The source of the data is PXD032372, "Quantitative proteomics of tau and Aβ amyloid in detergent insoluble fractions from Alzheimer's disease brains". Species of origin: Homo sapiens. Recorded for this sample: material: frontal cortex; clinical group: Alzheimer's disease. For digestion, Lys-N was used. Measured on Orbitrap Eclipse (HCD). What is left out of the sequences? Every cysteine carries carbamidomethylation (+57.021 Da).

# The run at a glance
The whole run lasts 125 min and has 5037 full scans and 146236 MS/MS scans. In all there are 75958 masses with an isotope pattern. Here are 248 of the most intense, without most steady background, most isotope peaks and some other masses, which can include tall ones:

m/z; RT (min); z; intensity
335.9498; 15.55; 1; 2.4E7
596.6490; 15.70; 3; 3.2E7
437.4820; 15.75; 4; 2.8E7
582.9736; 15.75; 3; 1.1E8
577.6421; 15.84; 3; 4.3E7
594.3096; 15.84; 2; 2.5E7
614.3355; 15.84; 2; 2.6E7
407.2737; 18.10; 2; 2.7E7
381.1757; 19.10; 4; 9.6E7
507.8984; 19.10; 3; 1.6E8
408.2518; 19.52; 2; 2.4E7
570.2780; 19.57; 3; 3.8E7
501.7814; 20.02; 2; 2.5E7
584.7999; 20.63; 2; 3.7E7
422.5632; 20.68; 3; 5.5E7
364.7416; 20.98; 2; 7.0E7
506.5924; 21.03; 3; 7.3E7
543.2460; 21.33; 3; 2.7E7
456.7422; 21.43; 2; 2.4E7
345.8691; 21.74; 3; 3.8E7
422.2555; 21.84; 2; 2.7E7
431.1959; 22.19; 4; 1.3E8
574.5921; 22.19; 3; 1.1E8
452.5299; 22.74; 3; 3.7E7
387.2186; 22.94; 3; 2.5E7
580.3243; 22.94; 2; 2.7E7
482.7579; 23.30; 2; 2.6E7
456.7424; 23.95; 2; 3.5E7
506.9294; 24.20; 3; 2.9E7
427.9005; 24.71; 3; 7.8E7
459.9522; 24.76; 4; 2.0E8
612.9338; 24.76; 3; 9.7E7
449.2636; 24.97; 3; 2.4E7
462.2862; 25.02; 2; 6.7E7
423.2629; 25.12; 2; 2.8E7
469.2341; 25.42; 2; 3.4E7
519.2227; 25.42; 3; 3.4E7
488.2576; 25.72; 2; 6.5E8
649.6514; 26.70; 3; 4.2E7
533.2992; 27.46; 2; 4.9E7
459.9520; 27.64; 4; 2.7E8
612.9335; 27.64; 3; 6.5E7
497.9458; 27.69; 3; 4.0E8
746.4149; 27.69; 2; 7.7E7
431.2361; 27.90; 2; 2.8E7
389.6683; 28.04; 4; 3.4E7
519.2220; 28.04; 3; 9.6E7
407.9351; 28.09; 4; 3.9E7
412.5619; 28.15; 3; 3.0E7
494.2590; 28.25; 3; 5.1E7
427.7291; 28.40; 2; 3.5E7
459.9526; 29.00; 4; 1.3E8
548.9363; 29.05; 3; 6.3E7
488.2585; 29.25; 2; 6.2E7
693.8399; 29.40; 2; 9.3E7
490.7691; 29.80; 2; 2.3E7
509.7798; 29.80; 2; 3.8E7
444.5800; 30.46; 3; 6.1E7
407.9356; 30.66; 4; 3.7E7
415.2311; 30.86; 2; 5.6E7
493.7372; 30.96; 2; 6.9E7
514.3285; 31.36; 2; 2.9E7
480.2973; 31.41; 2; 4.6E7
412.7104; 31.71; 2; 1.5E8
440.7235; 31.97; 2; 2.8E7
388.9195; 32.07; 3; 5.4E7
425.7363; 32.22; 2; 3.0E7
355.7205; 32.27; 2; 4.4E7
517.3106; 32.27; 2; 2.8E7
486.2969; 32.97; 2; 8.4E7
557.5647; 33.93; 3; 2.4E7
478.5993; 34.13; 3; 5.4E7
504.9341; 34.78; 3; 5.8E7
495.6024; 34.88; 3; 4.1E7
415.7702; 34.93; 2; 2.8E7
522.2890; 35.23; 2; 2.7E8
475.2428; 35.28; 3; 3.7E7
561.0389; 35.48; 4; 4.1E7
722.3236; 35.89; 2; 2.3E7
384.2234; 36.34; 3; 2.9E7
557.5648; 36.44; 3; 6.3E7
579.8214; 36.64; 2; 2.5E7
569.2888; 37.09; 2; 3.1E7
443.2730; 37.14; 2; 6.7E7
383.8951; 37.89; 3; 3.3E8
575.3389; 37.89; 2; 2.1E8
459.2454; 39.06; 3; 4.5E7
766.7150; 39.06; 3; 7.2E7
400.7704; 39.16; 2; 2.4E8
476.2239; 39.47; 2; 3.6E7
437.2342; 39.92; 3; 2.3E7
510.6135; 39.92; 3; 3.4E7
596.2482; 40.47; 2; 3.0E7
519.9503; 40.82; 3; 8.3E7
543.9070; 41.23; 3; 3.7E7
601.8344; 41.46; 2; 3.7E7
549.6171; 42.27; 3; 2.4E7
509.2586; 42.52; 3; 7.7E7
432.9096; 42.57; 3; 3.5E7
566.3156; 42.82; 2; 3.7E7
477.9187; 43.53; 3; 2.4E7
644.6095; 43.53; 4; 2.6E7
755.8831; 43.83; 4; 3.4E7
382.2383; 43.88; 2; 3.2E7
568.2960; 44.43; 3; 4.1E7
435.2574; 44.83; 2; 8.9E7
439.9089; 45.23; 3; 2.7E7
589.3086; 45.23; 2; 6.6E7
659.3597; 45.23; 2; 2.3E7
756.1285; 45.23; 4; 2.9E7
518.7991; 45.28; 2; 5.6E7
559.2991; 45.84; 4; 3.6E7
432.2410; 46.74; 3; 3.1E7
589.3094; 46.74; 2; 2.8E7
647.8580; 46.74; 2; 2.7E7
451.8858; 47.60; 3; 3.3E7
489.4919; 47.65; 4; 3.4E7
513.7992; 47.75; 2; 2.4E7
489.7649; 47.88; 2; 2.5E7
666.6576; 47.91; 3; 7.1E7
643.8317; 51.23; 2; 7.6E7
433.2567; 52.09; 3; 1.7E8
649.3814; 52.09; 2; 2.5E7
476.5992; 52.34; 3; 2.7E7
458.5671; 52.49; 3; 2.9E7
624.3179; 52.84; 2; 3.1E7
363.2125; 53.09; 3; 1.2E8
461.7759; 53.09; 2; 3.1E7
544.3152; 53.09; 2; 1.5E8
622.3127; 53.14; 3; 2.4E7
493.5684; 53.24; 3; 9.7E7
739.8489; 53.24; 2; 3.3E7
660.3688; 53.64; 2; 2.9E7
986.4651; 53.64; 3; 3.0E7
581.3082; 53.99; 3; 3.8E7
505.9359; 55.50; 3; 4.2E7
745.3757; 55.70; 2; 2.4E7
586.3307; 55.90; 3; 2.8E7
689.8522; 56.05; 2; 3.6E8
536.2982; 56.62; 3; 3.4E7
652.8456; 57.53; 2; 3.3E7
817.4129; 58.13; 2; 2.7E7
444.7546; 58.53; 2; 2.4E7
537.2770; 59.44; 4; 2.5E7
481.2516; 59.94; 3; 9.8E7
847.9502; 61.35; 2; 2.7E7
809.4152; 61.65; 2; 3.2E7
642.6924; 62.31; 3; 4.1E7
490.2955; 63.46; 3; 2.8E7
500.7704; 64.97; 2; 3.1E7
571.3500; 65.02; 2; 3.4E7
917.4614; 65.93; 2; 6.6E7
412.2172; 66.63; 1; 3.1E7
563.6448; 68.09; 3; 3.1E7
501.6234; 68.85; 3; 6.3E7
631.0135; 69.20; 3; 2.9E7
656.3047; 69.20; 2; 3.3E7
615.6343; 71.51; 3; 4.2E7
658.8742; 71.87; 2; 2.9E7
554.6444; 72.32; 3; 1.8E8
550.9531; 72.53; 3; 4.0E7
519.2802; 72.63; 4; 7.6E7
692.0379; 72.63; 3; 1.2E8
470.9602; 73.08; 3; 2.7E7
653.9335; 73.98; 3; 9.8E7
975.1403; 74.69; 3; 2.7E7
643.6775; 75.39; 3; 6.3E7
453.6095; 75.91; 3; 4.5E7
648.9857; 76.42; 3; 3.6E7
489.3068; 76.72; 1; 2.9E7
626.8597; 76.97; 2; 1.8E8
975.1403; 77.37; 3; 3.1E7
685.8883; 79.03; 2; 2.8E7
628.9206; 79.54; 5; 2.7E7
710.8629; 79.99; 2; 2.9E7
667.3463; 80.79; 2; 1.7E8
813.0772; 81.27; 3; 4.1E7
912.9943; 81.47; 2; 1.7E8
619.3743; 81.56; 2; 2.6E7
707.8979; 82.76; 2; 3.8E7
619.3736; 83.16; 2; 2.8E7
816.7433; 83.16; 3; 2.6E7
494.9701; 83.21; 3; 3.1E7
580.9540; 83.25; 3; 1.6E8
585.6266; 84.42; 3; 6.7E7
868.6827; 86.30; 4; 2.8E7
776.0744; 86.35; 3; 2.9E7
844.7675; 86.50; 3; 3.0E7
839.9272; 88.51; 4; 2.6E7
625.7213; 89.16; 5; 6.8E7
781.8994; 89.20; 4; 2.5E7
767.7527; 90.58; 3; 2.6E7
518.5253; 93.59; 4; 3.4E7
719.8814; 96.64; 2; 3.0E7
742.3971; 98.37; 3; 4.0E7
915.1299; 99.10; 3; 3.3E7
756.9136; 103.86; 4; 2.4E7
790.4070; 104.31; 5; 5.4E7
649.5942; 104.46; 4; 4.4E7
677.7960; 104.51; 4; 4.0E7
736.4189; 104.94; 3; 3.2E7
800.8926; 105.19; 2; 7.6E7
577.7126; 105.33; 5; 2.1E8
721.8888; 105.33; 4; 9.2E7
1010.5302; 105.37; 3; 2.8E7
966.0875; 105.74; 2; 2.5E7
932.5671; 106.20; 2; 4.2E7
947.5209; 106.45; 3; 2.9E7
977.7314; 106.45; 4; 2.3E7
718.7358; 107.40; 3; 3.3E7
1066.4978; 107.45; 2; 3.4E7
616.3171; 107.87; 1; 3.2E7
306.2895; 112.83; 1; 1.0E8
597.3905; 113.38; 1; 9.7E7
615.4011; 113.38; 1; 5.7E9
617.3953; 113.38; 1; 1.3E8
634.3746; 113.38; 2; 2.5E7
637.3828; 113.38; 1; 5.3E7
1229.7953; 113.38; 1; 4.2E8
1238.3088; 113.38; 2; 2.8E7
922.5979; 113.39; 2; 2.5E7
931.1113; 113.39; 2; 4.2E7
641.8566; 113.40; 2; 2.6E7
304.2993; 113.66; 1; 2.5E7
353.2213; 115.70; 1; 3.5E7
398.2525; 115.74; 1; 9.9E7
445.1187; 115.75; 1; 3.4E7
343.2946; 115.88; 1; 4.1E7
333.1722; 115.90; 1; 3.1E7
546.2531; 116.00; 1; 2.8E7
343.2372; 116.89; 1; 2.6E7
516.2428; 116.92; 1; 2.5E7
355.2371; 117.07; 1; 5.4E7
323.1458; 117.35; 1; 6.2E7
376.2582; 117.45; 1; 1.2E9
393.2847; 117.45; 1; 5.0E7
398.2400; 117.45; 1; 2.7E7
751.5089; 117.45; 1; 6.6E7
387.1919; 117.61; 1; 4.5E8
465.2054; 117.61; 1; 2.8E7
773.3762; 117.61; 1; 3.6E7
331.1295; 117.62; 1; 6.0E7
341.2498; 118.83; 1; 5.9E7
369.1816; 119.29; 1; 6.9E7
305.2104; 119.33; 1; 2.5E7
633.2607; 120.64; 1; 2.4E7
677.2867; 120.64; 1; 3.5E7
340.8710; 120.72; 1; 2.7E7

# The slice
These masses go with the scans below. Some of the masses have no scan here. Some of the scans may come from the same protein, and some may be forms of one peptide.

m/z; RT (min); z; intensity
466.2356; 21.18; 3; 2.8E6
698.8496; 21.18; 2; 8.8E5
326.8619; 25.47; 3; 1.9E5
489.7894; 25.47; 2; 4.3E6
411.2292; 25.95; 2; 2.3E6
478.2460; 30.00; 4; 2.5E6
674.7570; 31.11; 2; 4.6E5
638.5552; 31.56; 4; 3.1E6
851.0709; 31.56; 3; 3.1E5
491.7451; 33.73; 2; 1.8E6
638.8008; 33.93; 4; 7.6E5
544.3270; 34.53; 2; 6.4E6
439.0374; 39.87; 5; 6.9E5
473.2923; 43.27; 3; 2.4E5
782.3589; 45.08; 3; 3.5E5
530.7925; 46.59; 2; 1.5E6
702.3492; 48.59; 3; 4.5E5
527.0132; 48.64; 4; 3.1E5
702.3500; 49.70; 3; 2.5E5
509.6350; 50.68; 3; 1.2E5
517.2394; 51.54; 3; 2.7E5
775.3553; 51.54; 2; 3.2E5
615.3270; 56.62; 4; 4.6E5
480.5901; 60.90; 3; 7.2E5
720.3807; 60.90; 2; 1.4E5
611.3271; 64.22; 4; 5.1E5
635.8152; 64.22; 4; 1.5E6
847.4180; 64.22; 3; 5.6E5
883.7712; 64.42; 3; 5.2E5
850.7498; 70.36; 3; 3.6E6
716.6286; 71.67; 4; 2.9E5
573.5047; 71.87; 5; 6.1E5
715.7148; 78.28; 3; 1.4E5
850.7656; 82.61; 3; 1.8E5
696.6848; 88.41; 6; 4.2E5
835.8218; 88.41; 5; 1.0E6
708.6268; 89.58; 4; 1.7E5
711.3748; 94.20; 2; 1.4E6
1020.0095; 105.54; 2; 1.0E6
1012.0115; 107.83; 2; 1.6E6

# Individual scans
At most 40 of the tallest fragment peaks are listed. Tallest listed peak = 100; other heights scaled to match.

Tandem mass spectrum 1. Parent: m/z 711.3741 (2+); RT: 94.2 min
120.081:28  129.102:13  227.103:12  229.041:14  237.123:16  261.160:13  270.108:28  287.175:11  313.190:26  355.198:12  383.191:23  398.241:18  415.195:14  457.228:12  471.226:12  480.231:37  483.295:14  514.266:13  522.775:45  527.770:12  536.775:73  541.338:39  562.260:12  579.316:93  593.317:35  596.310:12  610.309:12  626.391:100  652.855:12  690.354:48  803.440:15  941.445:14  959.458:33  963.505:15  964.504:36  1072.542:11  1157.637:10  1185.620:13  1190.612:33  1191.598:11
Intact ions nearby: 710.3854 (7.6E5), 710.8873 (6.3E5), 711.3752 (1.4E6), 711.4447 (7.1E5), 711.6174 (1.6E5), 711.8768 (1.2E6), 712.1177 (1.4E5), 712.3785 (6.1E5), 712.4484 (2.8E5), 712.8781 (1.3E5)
Peptide call: (ac)-TRDFKPGDLIFA (near certain, 99%)
Ions assigned: imm F (120.081) | y2 (237.123) | internal-PGD (270.108) | internal-PGDL (383.191) | b3 (415.195) | b8-H2O^2 (471.226) | b8^2 (480.231) | b9-H2O^2 (527.770) | b9^2 (536.775) | b4 (562.260) | b10^2 (593.317) | b5 (690.354) | b8-H2O (941.445) | b8 (959.458) | b9 (1072.542) | a10 (1157.637) | b10 (1185.620)

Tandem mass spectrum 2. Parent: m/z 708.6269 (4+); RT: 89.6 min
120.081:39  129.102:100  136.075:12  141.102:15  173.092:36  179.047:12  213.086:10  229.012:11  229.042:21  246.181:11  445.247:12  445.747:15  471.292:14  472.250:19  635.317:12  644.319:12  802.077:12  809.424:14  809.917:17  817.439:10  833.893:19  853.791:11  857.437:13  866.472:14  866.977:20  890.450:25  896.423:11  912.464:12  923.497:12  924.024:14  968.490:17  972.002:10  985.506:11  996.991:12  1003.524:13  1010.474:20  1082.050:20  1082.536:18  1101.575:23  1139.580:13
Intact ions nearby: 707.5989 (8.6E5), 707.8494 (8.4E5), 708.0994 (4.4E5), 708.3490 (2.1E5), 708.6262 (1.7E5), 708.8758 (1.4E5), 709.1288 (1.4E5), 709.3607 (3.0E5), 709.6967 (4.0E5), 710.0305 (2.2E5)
Peptide call: KQIWLGLFDDRSSAIPDFRDPQKV (very likely, 90%)
Ions assigned: b2-H2O^2 (120.081) | y2 (246.181) | y7^2 (445.247) | y4 (471.292) | b14^2 (809.424) | b17^2 (972.002) | y17^2 (996.991) | y19^2 (1082.050) | y9 (1101.575)
Further peaks fit a co-eluting peptide: KSGTASVVCLLNNFYPREA/3 at m/z 709.36, with y4 (472.250) | y5 (635.317) | y7 (896.423) | b10 (1003.524) | y8 (1010.474)

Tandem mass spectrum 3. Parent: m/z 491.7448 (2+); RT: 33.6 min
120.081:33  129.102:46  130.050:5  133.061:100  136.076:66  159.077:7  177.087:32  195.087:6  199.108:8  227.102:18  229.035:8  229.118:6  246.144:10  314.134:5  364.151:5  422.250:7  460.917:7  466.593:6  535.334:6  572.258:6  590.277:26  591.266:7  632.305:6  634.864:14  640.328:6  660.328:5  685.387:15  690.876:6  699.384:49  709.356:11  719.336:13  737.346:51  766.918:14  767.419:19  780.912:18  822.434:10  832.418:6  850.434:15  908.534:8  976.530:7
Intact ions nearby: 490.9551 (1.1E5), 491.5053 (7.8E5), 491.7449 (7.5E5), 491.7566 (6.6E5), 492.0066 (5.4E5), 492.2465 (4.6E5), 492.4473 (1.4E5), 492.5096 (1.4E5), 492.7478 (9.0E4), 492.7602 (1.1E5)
Peptide call: KSGTSEFLN (very likely, 90%)
Ions assigned: imm F (120.081) | y1 (133.061) | internal-GT (159.077) | b2-NH3 (199.108) | y2-NH3 (229.118) | y2 (246.144) | internal-SEF (364.151) | b6 (590.277) | b7-H2O (719.336) | b7 (737.346) | a8 (822.434) | b8-H2O (832.418) | b8 (850.434)

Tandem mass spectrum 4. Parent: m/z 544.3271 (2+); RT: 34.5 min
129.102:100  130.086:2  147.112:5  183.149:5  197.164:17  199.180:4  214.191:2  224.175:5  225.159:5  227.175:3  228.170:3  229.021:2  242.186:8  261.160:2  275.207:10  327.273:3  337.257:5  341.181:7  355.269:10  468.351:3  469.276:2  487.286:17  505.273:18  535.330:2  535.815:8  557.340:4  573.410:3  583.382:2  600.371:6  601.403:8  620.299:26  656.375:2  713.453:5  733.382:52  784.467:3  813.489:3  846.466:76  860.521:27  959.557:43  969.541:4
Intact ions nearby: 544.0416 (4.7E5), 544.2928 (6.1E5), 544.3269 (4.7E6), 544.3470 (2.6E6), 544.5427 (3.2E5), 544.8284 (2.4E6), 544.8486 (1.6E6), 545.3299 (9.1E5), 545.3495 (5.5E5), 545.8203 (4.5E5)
Peptide call: KLILDSARAT (near certain, 99%)
Ions assigned: internal-LI-CO (199.180) | a2 (214.191) | b2-H2O (224.175) | b2-NH3 (225.159) | internal-LI (227.175) | b2 (242.186) | a3 (327.273) | b3-H2O (337.257) | b3 (355.269) | b4 (468.351) | y5 (505.273) | parent-NH3^2 (535.815) | b5 (583.382) | y6 (620.299) | y7 (733.382) | y8 (846.466) | y9 (959.557)
Further peaks fit a co-eluting peptide: KVFLLPDKK/2 at m/z 544.35, with y1 (147.112) | b2 (228.170) | y2 (275.207) | y4 (487.286) | y5 (600.371) | b5 (601.403) | y6 (713.453) | b7 (813.489) | y7 (860.521)

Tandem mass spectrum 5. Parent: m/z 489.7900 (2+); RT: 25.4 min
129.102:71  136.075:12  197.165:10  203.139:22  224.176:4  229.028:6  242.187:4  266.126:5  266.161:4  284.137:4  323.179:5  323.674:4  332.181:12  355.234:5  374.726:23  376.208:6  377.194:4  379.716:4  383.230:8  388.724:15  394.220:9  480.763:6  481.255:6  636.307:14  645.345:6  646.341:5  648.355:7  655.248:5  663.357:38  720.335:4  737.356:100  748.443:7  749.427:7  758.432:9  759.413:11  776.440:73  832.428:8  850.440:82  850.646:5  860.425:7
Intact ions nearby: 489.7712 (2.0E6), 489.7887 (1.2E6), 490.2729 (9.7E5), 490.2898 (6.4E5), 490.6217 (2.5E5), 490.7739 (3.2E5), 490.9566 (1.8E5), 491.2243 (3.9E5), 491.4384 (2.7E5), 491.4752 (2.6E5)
Peptide call: KHQPTAIIA (near certain, 99%)
Ions assigned: y2 (203.139) | b2 (266.161) | b6-H2O^2 (323.179) | b6^2 (332.181) | b3-H2O (376.208) | b3-NH3 (377.194) | b7-H2O^2 (379.716) | internal-PTAI (383.230) | b7^2 (388.724) | b3 (394.220) | b6-H2O (645.345) | b6 (663.357) | a7 (748.443) | b7-H2O (758.432) | b7-NH3 (759.413) | b7 (776.440)

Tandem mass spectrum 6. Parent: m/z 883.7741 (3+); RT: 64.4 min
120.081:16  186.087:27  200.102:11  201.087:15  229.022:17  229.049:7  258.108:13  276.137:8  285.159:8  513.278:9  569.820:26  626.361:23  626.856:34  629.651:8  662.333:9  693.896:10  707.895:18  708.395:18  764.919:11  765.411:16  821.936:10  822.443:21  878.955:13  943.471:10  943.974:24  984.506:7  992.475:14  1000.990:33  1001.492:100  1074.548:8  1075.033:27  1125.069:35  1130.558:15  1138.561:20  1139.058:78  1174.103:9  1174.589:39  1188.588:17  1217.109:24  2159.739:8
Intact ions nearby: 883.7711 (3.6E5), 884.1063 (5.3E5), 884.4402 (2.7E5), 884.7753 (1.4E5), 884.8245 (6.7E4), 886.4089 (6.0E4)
Peptide call: IRTSRPENAIIYNNNEDFQVGQA (near certain, 99%)
Ions assigned: imm F (120.081) | y2-H2O (200.102) | y2-NH3 (201.087) | y3-NH3 (258.108) | b9^2 (513.278) | b10^2 (569.820) | b11^2 (626.361) | b12^2 (707.895) | b12^2 iso1 (708.395) | b13^2 (764.919) | b14^2 (821.936) | b7-H2O (822.443) | b15^2 (878.955) | b16^2 (943.471) | b17-NH3^2 (992.475) | b17^2 (1000.990) | b18^2 (1074.548) | b19^2 (1138.561)

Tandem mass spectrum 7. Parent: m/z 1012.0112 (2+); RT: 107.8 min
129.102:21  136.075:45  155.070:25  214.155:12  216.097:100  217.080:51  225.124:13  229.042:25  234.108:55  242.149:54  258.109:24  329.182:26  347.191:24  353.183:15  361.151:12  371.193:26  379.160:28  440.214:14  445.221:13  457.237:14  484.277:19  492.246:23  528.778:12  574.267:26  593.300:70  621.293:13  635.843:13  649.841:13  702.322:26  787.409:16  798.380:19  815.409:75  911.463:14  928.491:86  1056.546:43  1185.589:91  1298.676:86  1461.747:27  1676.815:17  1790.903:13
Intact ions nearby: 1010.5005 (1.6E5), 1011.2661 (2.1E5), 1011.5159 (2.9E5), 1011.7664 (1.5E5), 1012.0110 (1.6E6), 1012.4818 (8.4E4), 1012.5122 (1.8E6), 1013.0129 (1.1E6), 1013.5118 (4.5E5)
Peptide call: KNMAEQIIQEIYSQIQS (near certain, 99%)
Ions assigned: imm Y (136.075) | internal-QI-CO (214.155) | y2-H2O (216.097) | y2-NH3 (217.080) | y2 (234.108) | internal-QI (242.149) | internal-EQ (258.109) | y3-H2O (329.182) | y3 (347.191) | internal-EQI-H2O (353.183) | internal-YSQ-H2O (361.151) | internal-EQI (371.193) | internal-YSQ (379.160) | b4 (445.221) | y4-H2O (457.237) | internal-EQII (484.277) | internal-IYSQ (492.246) | b9^2 (528.778) | b5 (574.267) | b10^2 (593.300) | b11^2 (649.841) | b6 (702.322) | a7 (787.409) | b7-NH3 (798.380) | b7 (815.409) | b8-NH3 (911.463) | b8 (928.491) | b9 (1056.546) | b10 (1185.589) | b11 (1298.676) | b12 (1461.747) | b14 (1676.815)

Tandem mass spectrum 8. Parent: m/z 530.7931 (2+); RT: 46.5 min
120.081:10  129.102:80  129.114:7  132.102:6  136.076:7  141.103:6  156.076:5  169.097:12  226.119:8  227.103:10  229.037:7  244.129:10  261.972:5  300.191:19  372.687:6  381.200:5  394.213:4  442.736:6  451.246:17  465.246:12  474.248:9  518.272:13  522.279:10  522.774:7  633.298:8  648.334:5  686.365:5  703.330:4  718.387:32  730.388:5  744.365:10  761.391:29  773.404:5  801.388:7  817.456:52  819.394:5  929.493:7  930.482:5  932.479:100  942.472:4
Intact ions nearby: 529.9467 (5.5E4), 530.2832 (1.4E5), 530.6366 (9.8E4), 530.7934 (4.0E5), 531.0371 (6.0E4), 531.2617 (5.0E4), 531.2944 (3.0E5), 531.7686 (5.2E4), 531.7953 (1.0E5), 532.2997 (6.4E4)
Peptide call: KDVFRDPAL (near certain, 99%)
Ions assigned: imm F (120.081) | imm R (129.114) | y1 (132.102) | internal-PA-CO (141.103) | internal-PA (169.097) | b2-H2O (226.119) | b2-NH3 (227.103) | b2 (244.129) | y3 (300.191) | b6-NH3^2 (372.687) | b6^2 (381.200) | b8^2 (465.246) | internal-DVFR (518.272) | parent-NH3^2 (522.279) | y6 (718.387) | b6-NH3 (744.365) | b6 (761.391) | y7 (817.456) | b8 (929.493) | y8 (932.479)

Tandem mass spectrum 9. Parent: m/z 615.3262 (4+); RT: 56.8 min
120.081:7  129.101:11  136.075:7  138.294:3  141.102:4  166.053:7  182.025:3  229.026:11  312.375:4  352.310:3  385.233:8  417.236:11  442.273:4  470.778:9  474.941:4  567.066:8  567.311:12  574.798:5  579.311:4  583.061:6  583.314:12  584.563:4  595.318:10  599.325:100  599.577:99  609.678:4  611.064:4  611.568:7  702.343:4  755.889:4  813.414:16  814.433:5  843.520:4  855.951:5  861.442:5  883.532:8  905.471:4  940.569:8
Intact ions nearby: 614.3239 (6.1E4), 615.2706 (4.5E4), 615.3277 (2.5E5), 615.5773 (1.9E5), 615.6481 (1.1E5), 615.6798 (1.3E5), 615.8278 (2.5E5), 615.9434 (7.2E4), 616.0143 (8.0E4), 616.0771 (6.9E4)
Peptide call: KARVEVERDNLAEDIM(ox)RLRE (toss-up, 60%)
Ions assigned: y6^2 (417.236) | y9^2 (574.798) | b10^2 (599.325) | parent-NH3^4 (611.064) | b13^2 (755.889) | b14^2 (813.414) | b15-NH3^2 (861.442)

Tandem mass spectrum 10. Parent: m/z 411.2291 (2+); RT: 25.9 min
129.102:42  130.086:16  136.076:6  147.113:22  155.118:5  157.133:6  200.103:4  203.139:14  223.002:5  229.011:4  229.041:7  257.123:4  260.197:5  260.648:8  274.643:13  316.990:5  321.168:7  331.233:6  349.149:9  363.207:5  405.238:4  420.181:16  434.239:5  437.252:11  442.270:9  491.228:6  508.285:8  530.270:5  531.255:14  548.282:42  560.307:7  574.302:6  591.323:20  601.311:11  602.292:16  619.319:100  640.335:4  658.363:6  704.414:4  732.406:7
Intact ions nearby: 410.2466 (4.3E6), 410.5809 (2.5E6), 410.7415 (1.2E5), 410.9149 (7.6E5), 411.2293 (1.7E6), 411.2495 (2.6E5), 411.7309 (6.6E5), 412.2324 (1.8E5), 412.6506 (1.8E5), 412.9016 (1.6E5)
Peptide call: KAYGQALA (near certain, 98%)
Ions assigned: imm Y (136.076) | internal-QA (200.103) | y2 (203.139) | internal-GQA (257.123) | b5^2 (274.643) | internal-YGQ (349.149) | b3 (363.207) | b5-H2O (530.270) | b5-NH3 (531.255) | b5 (548.282) | a6 (591.323) | b6-H2O (601.311) | b6-NH3 (602.292) | b6 (619.319) | b7 (732.406)

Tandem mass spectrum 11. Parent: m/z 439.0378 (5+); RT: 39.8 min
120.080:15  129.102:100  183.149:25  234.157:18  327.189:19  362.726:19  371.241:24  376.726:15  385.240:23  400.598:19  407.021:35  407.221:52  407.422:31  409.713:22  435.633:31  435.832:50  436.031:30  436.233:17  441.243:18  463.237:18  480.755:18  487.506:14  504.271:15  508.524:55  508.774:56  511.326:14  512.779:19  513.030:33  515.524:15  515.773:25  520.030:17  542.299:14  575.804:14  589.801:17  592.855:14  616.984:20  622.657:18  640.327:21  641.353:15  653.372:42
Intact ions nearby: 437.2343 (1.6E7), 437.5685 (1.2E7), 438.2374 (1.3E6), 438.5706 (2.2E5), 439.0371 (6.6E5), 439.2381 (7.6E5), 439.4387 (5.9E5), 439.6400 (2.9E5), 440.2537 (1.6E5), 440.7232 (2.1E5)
Peptide call: KGRGITGVEDKESWHGKPLP (toss-up, 60%)
Ions assigned: b7-NH3^2 (327.189) | b8-NH3^2 (376.726) | b8^2 (385.240) | parent-NH3^5 (435.633) | parent-NH3^5 iso1 (435.832) | parent-NH3^5 iso2 (436.031) | parent-NH3^5 iso3 (436.233) | b9-NH3^2 (441.243) | y5 (511.326) | b17^3 (622.657) | b7-NH3 (653.372)

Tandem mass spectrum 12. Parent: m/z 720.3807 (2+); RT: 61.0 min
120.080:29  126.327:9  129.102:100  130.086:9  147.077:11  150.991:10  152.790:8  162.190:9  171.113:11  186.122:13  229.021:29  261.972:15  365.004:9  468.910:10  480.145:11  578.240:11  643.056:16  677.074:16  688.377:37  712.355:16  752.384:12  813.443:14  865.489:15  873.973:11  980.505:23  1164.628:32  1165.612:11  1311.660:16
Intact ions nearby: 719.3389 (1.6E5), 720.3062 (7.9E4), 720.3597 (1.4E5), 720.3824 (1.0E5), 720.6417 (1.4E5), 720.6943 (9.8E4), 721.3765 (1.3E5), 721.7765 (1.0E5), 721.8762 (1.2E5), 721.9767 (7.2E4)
Peptide call: KM(ox)ALDIEIATYR (very likely, 90%)
Ions assigned: b6 (688.377) | y6 (752.384) | y7 (865.489) | y8 (980.505) | y10 (1164.628) | y11 (1311.660)

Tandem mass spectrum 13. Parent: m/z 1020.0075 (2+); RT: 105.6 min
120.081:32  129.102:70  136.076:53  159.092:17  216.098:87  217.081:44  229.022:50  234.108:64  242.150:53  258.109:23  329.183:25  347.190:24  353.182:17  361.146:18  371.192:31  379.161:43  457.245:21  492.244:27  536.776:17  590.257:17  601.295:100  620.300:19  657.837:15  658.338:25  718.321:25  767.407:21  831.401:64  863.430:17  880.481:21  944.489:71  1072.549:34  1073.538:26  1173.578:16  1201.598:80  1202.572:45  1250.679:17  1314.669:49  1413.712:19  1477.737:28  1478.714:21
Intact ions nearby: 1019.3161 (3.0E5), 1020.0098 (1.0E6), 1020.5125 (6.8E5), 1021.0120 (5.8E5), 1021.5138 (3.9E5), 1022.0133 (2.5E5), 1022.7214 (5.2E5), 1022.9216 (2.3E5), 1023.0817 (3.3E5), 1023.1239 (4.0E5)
Against scan 7, the neutral mass is about 15.99 Da heavier. Shared peaks include scan 7's y2 and y3. Moved by the same mass: scan 7's b5 to 590.257, b6 to 718.321, b7 to 831.401, b8 to 944.489, b9 to 1072.549.
Peptide call: KNM(ox)AEQIIQEIYSQIQS (near certain, 99%)
Ions assigned: imm Y (136.076) | y2-H2O (216.098) | y2-NH3 (217.081) | y2 (234.108) | internal-QI (242.150) | internal-EQ (258.109) | y3-H2O (329.183) | y3 (347.190) | internal-EQI-H2O (353.182) | internal-EQI (371.192) | internal-YSQ (379.161) | y4-H2O (457.245) | internal-IYSQ (492.244) | b9^2 (536.776) | b5 (590.257) | b10^2 (601.295) | b11^2 (657.837) | b11^2 iso1 (658.338) | b6 (718.321) | b7-CH4SO (767.407) | b7 (831.401) | b8-CH4SO (880.481) | b8 (944.489) | b9 (1072.549) | b10 (1201.598) | b11-CH4SO (1250.679) | b11 (1314.669) | b12 (1477.737)

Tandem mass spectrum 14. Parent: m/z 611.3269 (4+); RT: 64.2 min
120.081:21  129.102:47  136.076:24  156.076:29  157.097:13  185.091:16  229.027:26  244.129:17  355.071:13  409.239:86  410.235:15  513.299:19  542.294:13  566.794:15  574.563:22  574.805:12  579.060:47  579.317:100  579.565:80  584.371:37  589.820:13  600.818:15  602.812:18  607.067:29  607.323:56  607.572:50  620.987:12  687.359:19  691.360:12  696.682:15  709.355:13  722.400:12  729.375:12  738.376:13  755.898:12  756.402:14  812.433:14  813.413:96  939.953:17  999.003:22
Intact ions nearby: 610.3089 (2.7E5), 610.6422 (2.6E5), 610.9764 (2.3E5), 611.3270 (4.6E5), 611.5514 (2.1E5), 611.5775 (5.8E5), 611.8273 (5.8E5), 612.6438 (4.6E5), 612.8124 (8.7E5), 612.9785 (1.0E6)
Peptide call: KARVEVERDNLAEDIMRLRE (toss-up, 60%)
Ions assigned: y6^2 (409.239) | b9^2 (542.294) | y9^2 (566.794) | parent-NH3^4 (607.067) | parent-NH3^4 iso1 (607.323) | parent-NH3^4 iso2 (607.572) | y5-NH3 (687.359) | b13^2 (755.898) | b13^2 iso1 (756.402) | b14^2 (813.413)

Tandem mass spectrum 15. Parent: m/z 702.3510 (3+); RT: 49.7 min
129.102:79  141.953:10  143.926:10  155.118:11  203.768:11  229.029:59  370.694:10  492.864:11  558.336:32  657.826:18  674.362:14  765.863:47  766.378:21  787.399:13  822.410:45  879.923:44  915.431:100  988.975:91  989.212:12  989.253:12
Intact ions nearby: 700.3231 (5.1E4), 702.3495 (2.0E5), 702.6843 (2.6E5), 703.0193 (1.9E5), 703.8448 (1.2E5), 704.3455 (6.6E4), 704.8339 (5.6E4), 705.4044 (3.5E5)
Peptide call: KFADLSEAANRN(deam)NDALRQA (likely, 70%); else KFADLSEAAN(deam)RNNDALRQA (long shot, 10%)
Ions assigned (best match): y5 (558.336) | y12^2 (657.826) | y14^2 (765.863) | y7 (787.399) | y15^2 (822.410) | y16^2 (879.923) | y17^2 (915.431) | y18^2 (988.975)

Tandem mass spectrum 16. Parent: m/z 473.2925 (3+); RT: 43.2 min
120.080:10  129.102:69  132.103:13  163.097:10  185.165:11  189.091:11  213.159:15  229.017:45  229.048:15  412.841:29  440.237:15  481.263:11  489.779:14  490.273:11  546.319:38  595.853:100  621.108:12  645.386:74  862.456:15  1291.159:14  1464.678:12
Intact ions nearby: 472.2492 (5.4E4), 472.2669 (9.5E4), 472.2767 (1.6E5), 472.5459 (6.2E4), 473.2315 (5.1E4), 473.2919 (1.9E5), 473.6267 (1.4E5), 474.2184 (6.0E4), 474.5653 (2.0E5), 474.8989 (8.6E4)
Peptide call: KVVLVLAGRYSGR (very likely, 90%)
Ions assigned: internal-VL-CO (185.165) | internal-VL (213.159) | y9-NH3^2 (481.263) | y9^2 (489.779) | y10^2 (546.319) | y11^2 (595.853) | y12^2 (645.386) | y8-NH3 (862.456)

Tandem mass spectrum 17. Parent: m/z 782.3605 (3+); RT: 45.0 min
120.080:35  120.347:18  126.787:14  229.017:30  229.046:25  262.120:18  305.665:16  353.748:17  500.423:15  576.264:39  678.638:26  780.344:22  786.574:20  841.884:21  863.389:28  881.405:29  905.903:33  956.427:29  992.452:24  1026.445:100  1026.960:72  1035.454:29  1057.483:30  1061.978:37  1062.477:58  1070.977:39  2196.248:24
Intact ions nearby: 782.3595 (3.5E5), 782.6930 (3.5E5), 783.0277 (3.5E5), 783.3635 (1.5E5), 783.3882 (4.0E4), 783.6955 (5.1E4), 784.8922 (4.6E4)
Peptide call: KSSSADFGTFNTSQSHQTASAVS (very likely, 90%)
Ions assigned: imm F (120.080) | internal-FN (262.120) | b6 (576.264) | b8 (780.344) | b16^2 (841.884) | b9-H2O (863.389) | b9 (881.405) | b17^2 (905.903) | b18^2 (956.427) | b20-H2O^2 (1026.445) | b20-NH3^2 (1026.960) | b20^2 (1035.454) | b21-H2O^2 (1061.978) | b21-NH3^2 (1062.477) | b21^2 (1070.977)

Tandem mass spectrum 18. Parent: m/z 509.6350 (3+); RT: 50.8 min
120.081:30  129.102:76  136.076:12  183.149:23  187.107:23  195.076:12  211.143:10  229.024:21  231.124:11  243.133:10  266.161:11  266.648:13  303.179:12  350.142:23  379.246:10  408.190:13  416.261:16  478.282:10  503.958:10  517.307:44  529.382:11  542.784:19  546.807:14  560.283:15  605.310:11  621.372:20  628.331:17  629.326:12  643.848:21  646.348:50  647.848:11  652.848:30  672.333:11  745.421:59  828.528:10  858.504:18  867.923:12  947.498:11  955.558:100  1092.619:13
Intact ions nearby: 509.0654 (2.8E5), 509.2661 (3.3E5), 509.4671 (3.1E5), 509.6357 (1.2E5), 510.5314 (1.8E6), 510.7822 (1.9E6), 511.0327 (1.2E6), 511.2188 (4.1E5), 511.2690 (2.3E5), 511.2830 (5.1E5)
Peptide call: KEAQLEAEVKLLR (likely, 80%)
Ions assigned: y6^2 (379.246) | parent-NH3^3 (503.958) | y4 (529.382) | y7 (828.528)
Further peaks fit a co-eluting peptide: KHLEINPDHPIVETLRQ/4 at m/z 510.53, with b2 (266.161) | y2 (303.179) | y3 (416.261) | y4 (517.307) | b5 (621.372) | y5 (646.348) | y6 (745.421) | y7 (858.504) | b8 (947.498) | y8 (955.558) | y9 (1092.619)

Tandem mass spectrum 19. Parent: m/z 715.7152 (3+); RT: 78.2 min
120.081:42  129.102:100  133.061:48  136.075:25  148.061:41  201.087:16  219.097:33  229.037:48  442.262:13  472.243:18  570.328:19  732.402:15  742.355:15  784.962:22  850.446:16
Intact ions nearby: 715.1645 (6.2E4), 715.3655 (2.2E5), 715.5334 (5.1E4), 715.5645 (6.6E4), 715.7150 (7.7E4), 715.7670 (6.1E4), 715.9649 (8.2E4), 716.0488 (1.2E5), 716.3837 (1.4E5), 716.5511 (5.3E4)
Peptide call: KLEAQLVDLKSELTETQAE (very likely, 90%)
Ions assigned: y1 (148.061) | y2-H2O (201.087) | y2 (219.097) | b4 (442.262) | b5 (570.328) | b14^2 (784.962)

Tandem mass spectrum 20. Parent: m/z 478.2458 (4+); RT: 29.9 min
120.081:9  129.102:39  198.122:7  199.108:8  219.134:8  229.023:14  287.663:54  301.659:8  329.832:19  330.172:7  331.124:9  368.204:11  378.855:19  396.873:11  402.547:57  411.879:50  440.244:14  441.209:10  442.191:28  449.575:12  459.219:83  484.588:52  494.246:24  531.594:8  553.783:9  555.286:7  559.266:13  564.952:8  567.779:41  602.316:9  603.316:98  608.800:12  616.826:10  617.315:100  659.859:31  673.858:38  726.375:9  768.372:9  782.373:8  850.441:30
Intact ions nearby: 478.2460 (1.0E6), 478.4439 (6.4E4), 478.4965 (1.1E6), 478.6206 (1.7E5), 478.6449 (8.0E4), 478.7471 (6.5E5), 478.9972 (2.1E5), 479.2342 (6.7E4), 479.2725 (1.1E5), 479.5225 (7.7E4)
Peptide call: KSQDPRNPHNDRFVLS (very likely, 90%)
Ions assigned: imm F (120.081) | b2-H2O (198.122) | b2-NH3 (199.108) | y2 (219.134) | y8^3 (329.832) | internal-SQD (331.124) | internal-PRN (368.204) | b4-H2O (441.209) | b4-NH3 (442.191) | b4 (459.219) | y12^3 (484.588) | y8^2 (494.246) | b13^3 (531.594) | b15^3 (602.316) | y12^2 (726.375) | y7 (850.441)

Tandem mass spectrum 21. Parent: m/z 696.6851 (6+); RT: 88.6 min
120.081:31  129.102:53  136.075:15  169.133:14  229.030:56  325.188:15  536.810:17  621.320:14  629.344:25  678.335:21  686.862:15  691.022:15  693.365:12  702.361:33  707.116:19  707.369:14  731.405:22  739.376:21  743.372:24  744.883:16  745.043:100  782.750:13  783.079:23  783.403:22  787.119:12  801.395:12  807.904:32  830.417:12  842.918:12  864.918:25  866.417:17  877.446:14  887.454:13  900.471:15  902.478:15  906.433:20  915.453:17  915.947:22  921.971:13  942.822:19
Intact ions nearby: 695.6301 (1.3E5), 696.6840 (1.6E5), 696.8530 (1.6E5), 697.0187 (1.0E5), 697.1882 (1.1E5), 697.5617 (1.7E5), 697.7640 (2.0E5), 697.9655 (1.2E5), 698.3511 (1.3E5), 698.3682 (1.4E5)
Peptide call: KLQEEMLQREEAENTLQSFRQDVDNASLARLDLER (very likely, 90%)
Ions assigned: imm F (120.081) | y9^2 (536.810) | y11^2 (629.344) | y12^2 (686.862) | b17^3 (691.022) | y18^3 (702.361) | b12^2 (743.372) | y19^3 (745.043) | y20^3 (782.750) | y20^3 iso1 (783.079) | b13^2 (807.904) | b14^2 (864.918) | b15-H2O^2 (906.433) | b15^2 (915.453) | b15^2 iso1 (915.947)

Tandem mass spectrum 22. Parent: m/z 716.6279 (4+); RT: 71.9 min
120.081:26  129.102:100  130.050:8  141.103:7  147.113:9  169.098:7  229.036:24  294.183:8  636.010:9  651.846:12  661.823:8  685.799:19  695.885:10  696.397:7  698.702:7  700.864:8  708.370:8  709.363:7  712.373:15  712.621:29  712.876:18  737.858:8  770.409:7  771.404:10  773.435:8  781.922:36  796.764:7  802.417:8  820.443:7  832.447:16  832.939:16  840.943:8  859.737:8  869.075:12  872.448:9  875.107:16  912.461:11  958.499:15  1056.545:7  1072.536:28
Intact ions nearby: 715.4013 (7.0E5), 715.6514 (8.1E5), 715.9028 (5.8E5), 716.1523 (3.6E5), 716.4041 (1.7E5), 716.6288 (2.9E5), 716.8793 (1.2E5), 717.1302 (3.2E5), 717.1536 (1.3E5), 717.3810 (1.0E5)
Peptide call: KLGHASDRIIALDGDTKNSTFSEIFK (very likely, 90%)
Ions assigned: imm F (120.081) | y1-H2O (129.102) | b3-H2O^2 (141.103) | y1 (147.113) | y2 (294.183) | b18^3 (636.010) | b13^2 (695.885) | b20^3 (698.702) | b7 (709.363) | parent-NH3^4 (712.373) | parent-NH3^4 iso1 (712.621) | parent-NH3^4 iso2 (712.876) | y6 (770.409) | b15^2 (781.922) | b16^2 (832.447) | y25^3 (912.461) | y8 (958.499) | y9 (1072.536)

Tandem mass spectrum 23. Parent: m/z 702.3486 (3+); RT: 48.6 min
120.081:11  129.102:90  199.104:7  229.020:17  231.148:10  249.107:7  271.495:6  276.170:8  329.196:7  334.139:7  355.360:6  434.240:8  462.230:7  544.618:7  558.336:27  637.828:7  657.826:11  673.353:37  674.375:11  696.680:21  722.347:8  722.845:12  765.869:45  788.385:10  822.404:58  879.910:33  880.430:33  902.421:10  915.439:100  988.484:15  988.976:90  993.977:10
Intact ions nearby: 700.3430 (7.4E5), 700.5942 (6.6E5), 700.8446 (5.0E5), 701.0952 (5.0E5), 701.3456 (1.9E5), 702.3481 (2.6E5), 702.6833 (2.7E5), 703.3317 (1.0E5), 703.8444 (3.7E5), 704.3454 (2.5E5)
Peptide call: KFADLSEAANRNN(deam)DALRQA (very likely, 90%)
Ions assigned: imm F (120.081) | b2 (276.170) | b3-H2O (329.196) | internal-FAD (334.139) | a4 (434.240) | b4 (462.230) | y5 (558.336) | y12^2 (657.826) | y6 (673.353) | parent-NH3^3 (696.680) | y13^2 (722.347) | y13^2 iso1 (722.845) | y14^2 (765.869) | y7 (788.385) | y15^2 (822.404) | y16^2 (879.910) | y8 (902.421) | y17^2 (915.439) | y18^2 (988.976)

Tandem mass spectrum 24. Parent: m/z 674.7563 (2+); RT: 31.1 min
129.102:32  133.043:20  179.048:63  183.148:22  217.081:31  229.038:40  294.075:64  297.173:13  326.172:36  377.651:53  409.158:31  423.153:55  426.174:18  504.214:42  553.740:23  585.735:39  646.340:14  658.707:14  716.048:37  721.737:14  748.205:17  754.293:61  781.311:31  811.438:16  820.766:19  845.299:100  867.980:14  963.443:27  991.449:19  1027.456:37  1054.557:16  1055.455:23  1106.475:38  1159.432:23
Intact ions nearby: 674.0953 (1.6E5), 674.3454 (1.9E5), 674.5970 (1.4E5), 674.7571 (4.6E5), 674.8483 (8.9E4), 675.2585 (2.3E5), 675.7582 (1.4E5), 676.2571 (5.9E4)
Peptide call: (ac)-M(ox)HRDSCPLDC (very likely, 90%)
Ions assigned: imm C(cam) (133.043) | y1 (179.048) | y2 (294.075) | internal-PLD (326.172) | b6^2 (423.153) | y4 (504.214) | b9^2 (585.735) | b6 (845.299)

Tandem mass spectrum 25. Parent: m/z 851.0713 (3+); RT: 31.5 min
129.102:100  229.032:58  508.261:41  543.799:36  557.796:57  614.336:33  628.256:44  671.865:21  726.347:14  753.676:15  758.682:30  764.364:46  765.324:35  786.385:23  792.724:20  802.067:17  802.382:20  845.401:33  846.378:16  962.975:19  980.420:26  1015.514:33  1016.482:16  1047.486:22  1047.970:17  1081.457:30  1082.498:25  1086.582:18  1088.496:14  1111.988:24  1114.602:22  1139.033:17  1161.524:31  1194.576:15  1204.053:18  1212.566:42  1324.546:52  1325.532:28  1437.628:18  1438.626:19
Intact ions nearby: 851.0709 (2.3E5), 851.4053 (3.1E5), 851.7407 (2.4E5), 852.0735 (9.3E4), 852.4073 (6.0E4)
Peptide call: KTVETRDGQVINETSQHHDDLE (very likely, 90%)
Ions assigned: b9^2 (508.261) | b10^2 (557.796) | b11^2 (614.336) | y5 (628.256) | y6 (765.324) | parent-NH3^3 (845.401) | y8 (980.420) | b9 (1015.514) | y18^2 (1047.486) | y9 (1081.457) | y19^2 (1111.988) | b10 (1114.602) | y20^2 (1161.524) | y11 (1324.546) | y12 (1437.628) | y12 iso1 (1438.626)

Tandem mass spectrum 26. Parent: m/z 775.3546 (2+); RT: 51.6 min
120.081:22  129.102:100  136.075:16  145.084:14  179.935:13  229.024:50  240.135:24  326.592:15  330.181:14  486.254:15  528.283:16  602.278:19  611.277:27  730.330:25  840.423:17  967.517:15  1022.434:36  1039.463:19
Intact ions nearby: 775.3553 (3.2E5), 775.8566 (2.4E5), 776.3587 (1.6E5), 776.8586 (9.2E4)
Peptide call: KEVEEDEYKAFY (very likely, 90%)
Ions assigned: imm F (120.081) | imm Y (136.075) | b2-H2O (240.135) | b4 (486.254) | y4 (528.283) | b10-H2O^2 (602.278) | b10^2 (611.277) | b6 (730.330) | b8 (1022.434)

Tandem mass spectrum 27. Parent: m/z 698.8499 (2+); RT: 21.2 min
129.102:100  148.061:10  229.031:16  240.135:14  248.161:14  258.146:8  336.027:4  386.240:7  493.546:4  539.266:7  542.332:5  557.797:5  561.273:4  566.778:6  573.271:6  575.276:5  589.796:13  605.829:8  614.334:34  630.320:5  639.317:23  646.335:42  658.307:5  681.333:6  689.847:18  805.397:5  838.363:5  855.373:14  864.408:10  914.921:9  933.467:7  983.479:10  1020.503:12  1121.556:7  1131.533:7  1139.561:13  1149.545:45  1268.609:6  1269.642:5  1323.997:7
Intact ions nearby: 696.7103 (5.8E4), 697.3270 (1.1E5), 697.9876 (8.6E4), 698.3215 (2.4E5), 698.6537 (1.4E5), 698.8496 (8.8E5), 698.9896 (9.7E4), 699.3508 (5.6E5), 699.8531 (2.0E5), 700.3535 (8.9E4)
Peptide call: KEGVKFDESEKT (near certain, 99%)
Ions assigned: b2-H2O (240.135) | y2 (248.161) | b2 (258.146) | b5 (542.332) | y10-H2O^2 (561.273) | b10^2 (575.276) | b11-H2O^2 (630.320) | b11^2 (639.317) | parent-H2O^2 (689.847) | y7 (855.373) | b8 (933.467) | y8 (983.479) | b9 (1020.503) | y10-H2O (1121.556) | b10-H2O (1131.533) | y10 (1139.561) | b10 (1149.545) | y11 (1268.609)

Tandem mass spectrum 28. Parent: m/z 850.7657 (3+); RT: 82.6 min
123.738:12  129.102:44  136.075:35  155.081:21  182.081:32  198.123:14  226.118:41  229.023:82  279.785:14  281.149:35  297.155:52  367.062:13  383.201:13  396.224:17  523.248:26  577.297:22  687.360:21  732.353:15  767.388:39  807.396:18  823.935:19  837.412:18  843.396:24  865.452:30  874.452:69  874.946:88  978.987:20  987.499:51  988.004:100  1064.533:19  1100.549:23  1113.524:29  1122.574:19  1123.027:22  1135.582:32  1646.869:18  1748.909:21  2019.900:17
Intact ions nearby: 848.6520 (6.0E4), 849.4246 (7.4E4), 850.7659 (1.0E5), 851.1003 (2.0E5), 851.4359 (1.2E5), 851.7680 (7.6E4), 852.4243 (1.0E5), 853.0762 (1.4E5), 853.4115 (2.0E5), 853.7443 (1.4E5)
Peptide call: KRISGGSGSGSSPFLDLTPEPGAAVY (very likely, 90%)
Ions assigned: imm Y (136.075) | y1 (182.081) | internal-PGA (226.118) | y2 (281.149) | internal-PGAA (297.155) | internal-PGAAV (396.224) | internal-PEPGAA (523.248) | y6 (577.297) | b16^2 (767.388) | b17^2 (823.935) | b18-H2O^2 (865.452) | b18^2 (874.452) | b18^2 iso1 (874.946) | b20-NH3^2 (978.987) | b20^2 (987.499) | b20^2 iso1 (988.004) | b22^2 (1064.533) | b24^2 (1135.582)

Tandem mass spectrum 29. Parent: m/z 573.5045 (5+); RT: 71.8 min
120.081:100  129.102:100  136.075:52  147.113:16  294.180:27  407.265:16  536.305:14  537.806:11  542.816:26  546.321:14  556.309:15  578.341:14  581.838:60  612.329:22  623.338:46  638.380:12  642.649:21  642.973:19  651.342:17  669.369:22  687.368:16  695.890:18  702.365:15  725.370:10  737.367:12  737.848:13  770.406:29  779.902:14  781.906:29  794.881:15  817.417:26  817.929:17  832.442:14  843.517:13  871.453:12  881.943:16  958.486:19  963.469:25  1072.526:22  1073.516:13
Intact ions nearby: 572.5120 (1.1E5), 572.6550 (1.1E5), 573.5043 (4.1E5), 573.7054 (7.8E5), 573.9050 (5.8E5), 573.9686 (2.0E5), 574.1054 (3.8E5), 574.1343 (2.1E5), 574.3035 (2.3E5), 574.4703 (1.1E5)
The same neutral mass as scan 22, at another charge and at about the same time. Recurring here: that scan's b13^2, b15^2, b16^2, y1, y2, y6, y8 and y9.
Peptide call: KLGHASDRIIALDGDTKNSTFSEIFK (near certain, 99%)
Ions assigned: imm F (120.081) | y1-H2O (129.102) | y1 (147.113) | y2 (294.180) | y3 (407.265) | y4 (536.305) | b10-NH3^2 (537.806) | b10^2 (546.321) | b11^2 (581.838) | y5 (623.338) | b12^2 (638.380) | y11^2 (651.342) | b13^2 (695.890) | y13^2 (737.367) | y6 (770.406) | b15^2 (781.906) | y14^2 (794.881) | b16^2 (832.442) | y7 (871.453) | y8 (958.486) | y9 (1072.526)

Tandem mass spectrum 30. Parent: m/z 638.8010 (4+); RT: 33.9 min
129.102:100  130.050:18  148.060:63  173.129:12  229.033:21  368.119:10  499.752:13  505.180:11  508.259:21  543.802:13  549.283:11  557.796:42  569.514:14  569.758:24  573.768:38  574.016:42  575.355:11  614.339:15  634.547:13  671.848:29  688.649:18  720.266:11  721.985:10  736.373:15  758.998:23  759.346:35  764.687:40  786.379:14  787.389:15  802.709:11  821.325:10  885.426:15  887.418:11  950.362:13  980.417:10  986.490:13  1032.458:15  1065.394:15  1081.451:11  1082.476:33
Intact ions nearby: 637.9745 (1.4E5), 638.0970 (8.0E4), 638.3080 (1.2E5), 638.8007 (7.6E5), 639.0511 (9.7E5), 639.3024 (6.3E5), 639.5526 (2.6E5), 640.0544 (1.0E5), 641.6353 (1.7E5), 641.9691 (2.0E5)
Against scan 25, the neutral mass is about 0.98 Da heavier. The peaks in common include scan 25's b9^2, b10^2, b11^2, y8 and y9.
Peptide call: KTVETRDGQVIN(deam)ETSQHHDDLE (very likely, 90%)
Ions assigned: y1-H2O (130.050) | y1 (148.060) | internal-HDD (368.119) | b9-NH3^2 (499.752) | internal-HHDD (505.180) | b9^2 (508.259) | b10-NH3^2 (549.283) | b10^2 (557.796) | b11^2 (614.339) | parent-NH3^4 (634.547) | b12^2 (671.848) | b13^2 (736.373) | b20^3 (764.687) | b16-H2O^2 (885.426) | y8 (980.417) | y9 (1081.451)

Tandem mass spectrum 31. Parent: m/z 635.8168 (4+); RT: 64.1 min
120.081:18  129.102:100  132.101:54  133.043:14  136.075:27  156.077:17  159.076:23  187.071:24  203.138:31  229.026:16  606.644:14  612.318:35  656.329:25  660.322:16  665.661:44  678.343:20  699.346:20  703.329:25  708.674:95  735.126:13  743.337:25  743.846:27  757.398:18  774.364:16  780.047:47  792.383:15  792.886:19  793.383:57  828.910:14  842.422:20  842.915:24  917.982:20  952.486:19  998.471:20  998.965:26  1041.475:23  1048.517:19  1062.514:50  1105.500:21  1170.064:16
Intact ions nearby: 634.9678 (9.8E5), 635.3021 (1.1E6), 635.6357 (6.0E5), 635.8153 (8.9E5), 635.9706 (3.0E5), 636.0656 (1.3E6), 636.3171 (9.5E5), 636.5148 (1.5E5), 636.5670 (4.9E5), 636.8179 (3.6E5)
Peptide call: KQESTEYRRQVQSLTCEVDAL (very likely, 90%)
Ions assigned: b2-H2O^2 (120.081) | y1 (132.101) | imm C(cam) (133.043) | imm Y (136.075) | internal-DA-CO (159.076) | internal-DA (187.071) | y2 (203.138) | b15^3 (612.318) | y16^3 (656.329) | b16^3 (665.661) | b6 (703.329) | b17^3 (708.674) | b19^3 (780.047) | b15^2 (917.982) | b17^2 (1062.514)

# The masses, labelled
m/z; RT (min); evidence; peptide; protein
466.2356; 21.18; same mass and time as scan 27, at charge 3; KEGVKFDESEKT; HSP90B1
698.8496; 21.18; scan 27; KEGVKFDESEKT; HSP90B1
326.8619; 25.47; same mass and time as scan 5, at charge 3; KHQPTAIIA; TKT
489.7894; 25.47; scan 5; KHQPTAIIA; TKT
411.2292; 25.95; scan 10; KAYGQALA; TKT
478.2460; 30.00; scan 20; KSQDPRNPHNDRFVLS; TKT
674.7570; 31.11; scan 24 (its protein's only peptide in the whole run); (ac)-M(ox)HRDSCPLDC; SRSF3 (rests on one peptide)
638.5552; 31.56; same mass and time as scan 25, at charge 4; KTVETRDGQVINETSQHHDDLE; VIM
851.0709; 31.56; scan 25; KTVETRDGQVINETSQHHDDLE; VIM
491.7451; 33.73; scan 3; KSGTSEFLN; HSP90B1
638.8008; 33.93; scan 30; KTVETRDGQVIN(deam)ETSQHHDDLE; VIM
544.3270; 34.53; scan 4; KLILDSARAT; TKT
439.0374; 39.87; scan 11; KGRGITGVEDKESWHGKPLP (uncertain); TKT, if the peptide is right
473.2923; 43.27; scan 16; KVVLVLAGRYSGR; RPL27
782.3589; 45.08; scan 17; KSSSADFGTFNTSQSHQTASAVS; AGFG1
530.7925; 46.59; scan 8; KDVFRDPAL; RPL27
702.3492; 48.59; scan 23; KFADLSEAANRNN(deam)DALRQA; VIM
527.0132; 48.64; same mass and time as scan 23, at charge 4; KFADLSEAANRNN(deam)DALRQA; VIM
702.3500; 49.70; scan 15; KFADLSEAANRN(deam)NDALRQA (site uncertain); VIM
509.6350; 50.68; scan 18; KEAQLEAEVKLLR (uncertain); GOPC, if the peptide is right
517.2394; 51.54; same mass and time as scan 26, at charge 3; KEVEEDEYKAFY; HSP90B1
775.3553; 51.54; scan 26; KEVEEDEYKAFY; HSP90B1
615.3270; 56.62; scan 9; KARVEVERDNLAEDIM(ox)RLRE (uncertain); VIM, if the peptide is right
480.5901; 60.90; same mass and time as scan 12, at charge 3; KM(ox)ALDIEIATYR; VIM (or a close relative)
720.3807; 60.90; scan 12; KM(ox)ALDIEIATYR; VIM (or a close relative)
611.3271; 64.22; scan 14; KARVEVERDNLAEDIMRLRE (uncertain); VIM, if the peptide is right
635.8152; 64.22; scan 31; KQESTEYRRQVQSLTCEVDAL; VIM
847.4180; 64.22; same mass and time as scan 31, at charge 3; KQESTEYRRQVQSLTCEVDAL; VIM
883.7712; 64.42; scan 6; IRTSRPENAIIYNNNEDFQVGQA; TKT
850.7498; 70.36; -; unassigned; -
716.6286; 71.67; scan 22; KLGHASDRIIALDGDTKNSTFSEIFK; TKT
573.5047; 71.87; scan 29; KLGHASDRIIALDGDTKNSTFSEIFK; TKT
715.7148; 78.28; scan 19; KLEAQLVDLKSELTETQAE; GOPC
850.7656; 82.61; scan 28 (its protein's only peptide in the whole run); KRISGGSGSGSSPFLDLTPEPGAAVY; PSD (rests on one peptide)
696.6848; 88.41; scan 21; KLQEEMLQREEAENTLQSFRQDVDNASLARLDLER; VIM
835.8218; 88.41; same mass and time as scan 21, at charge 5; KLQEEMLQREEAENTLQSFRQDVDNASLARLDLER; VIM
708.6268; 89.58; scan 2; KQIWLGLFDDRSSAIPDFRDPQKV; AGFG1
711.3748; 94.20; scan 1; (ac)-TRDFKPGDLIFA; PSIP1
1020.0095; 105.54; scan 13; KNM(ox)AEQIIQEIYSQIQS; TKT
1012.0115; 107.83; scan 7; KNMAEQIIQEIYSQIQS; TKT

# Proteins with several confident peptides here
- Scans 2 and 17: 2 peptides of Arf-GAP domain and FG repeat-containing protein 1 (AGFG1, P52594). These scans cover residues 90-113 and 290-312 of its 562 residues.
- Scans 3, 26 and 27: 3 peptides of Endoplasmin (HSP90B1, P14625). These scans cover residues 168-176, 348-359 and 593-604 of its 803 residues.
- Scans 4, 5, 6, 7, 10, 13, 20, 22 and 29: 7 peptides of Transketolase (TKT, P29401). These scans cover residues 59-74, 232-240, 264-280, 319-352, 470-492 and 543-552 of its 623 residues. Scan 11 may belong here too.
- Scans 8 and 16: 2 peptides of Large ribosomal subunit protein eL27 (RPL27, P61353). These scans cover residues 9-21 and 98-106 of its 136 residues.
- Scans 12, 15, 21, 23, 25, 30 and 31: 5 peptides of Vimentin (VIM, P08670). These scans cover residues 188-222, 294-333, 390-401 and 445-466 of its 466 residues. 1 of the peptides could also come from a close relative. Scans 9 and 14 may belong here too.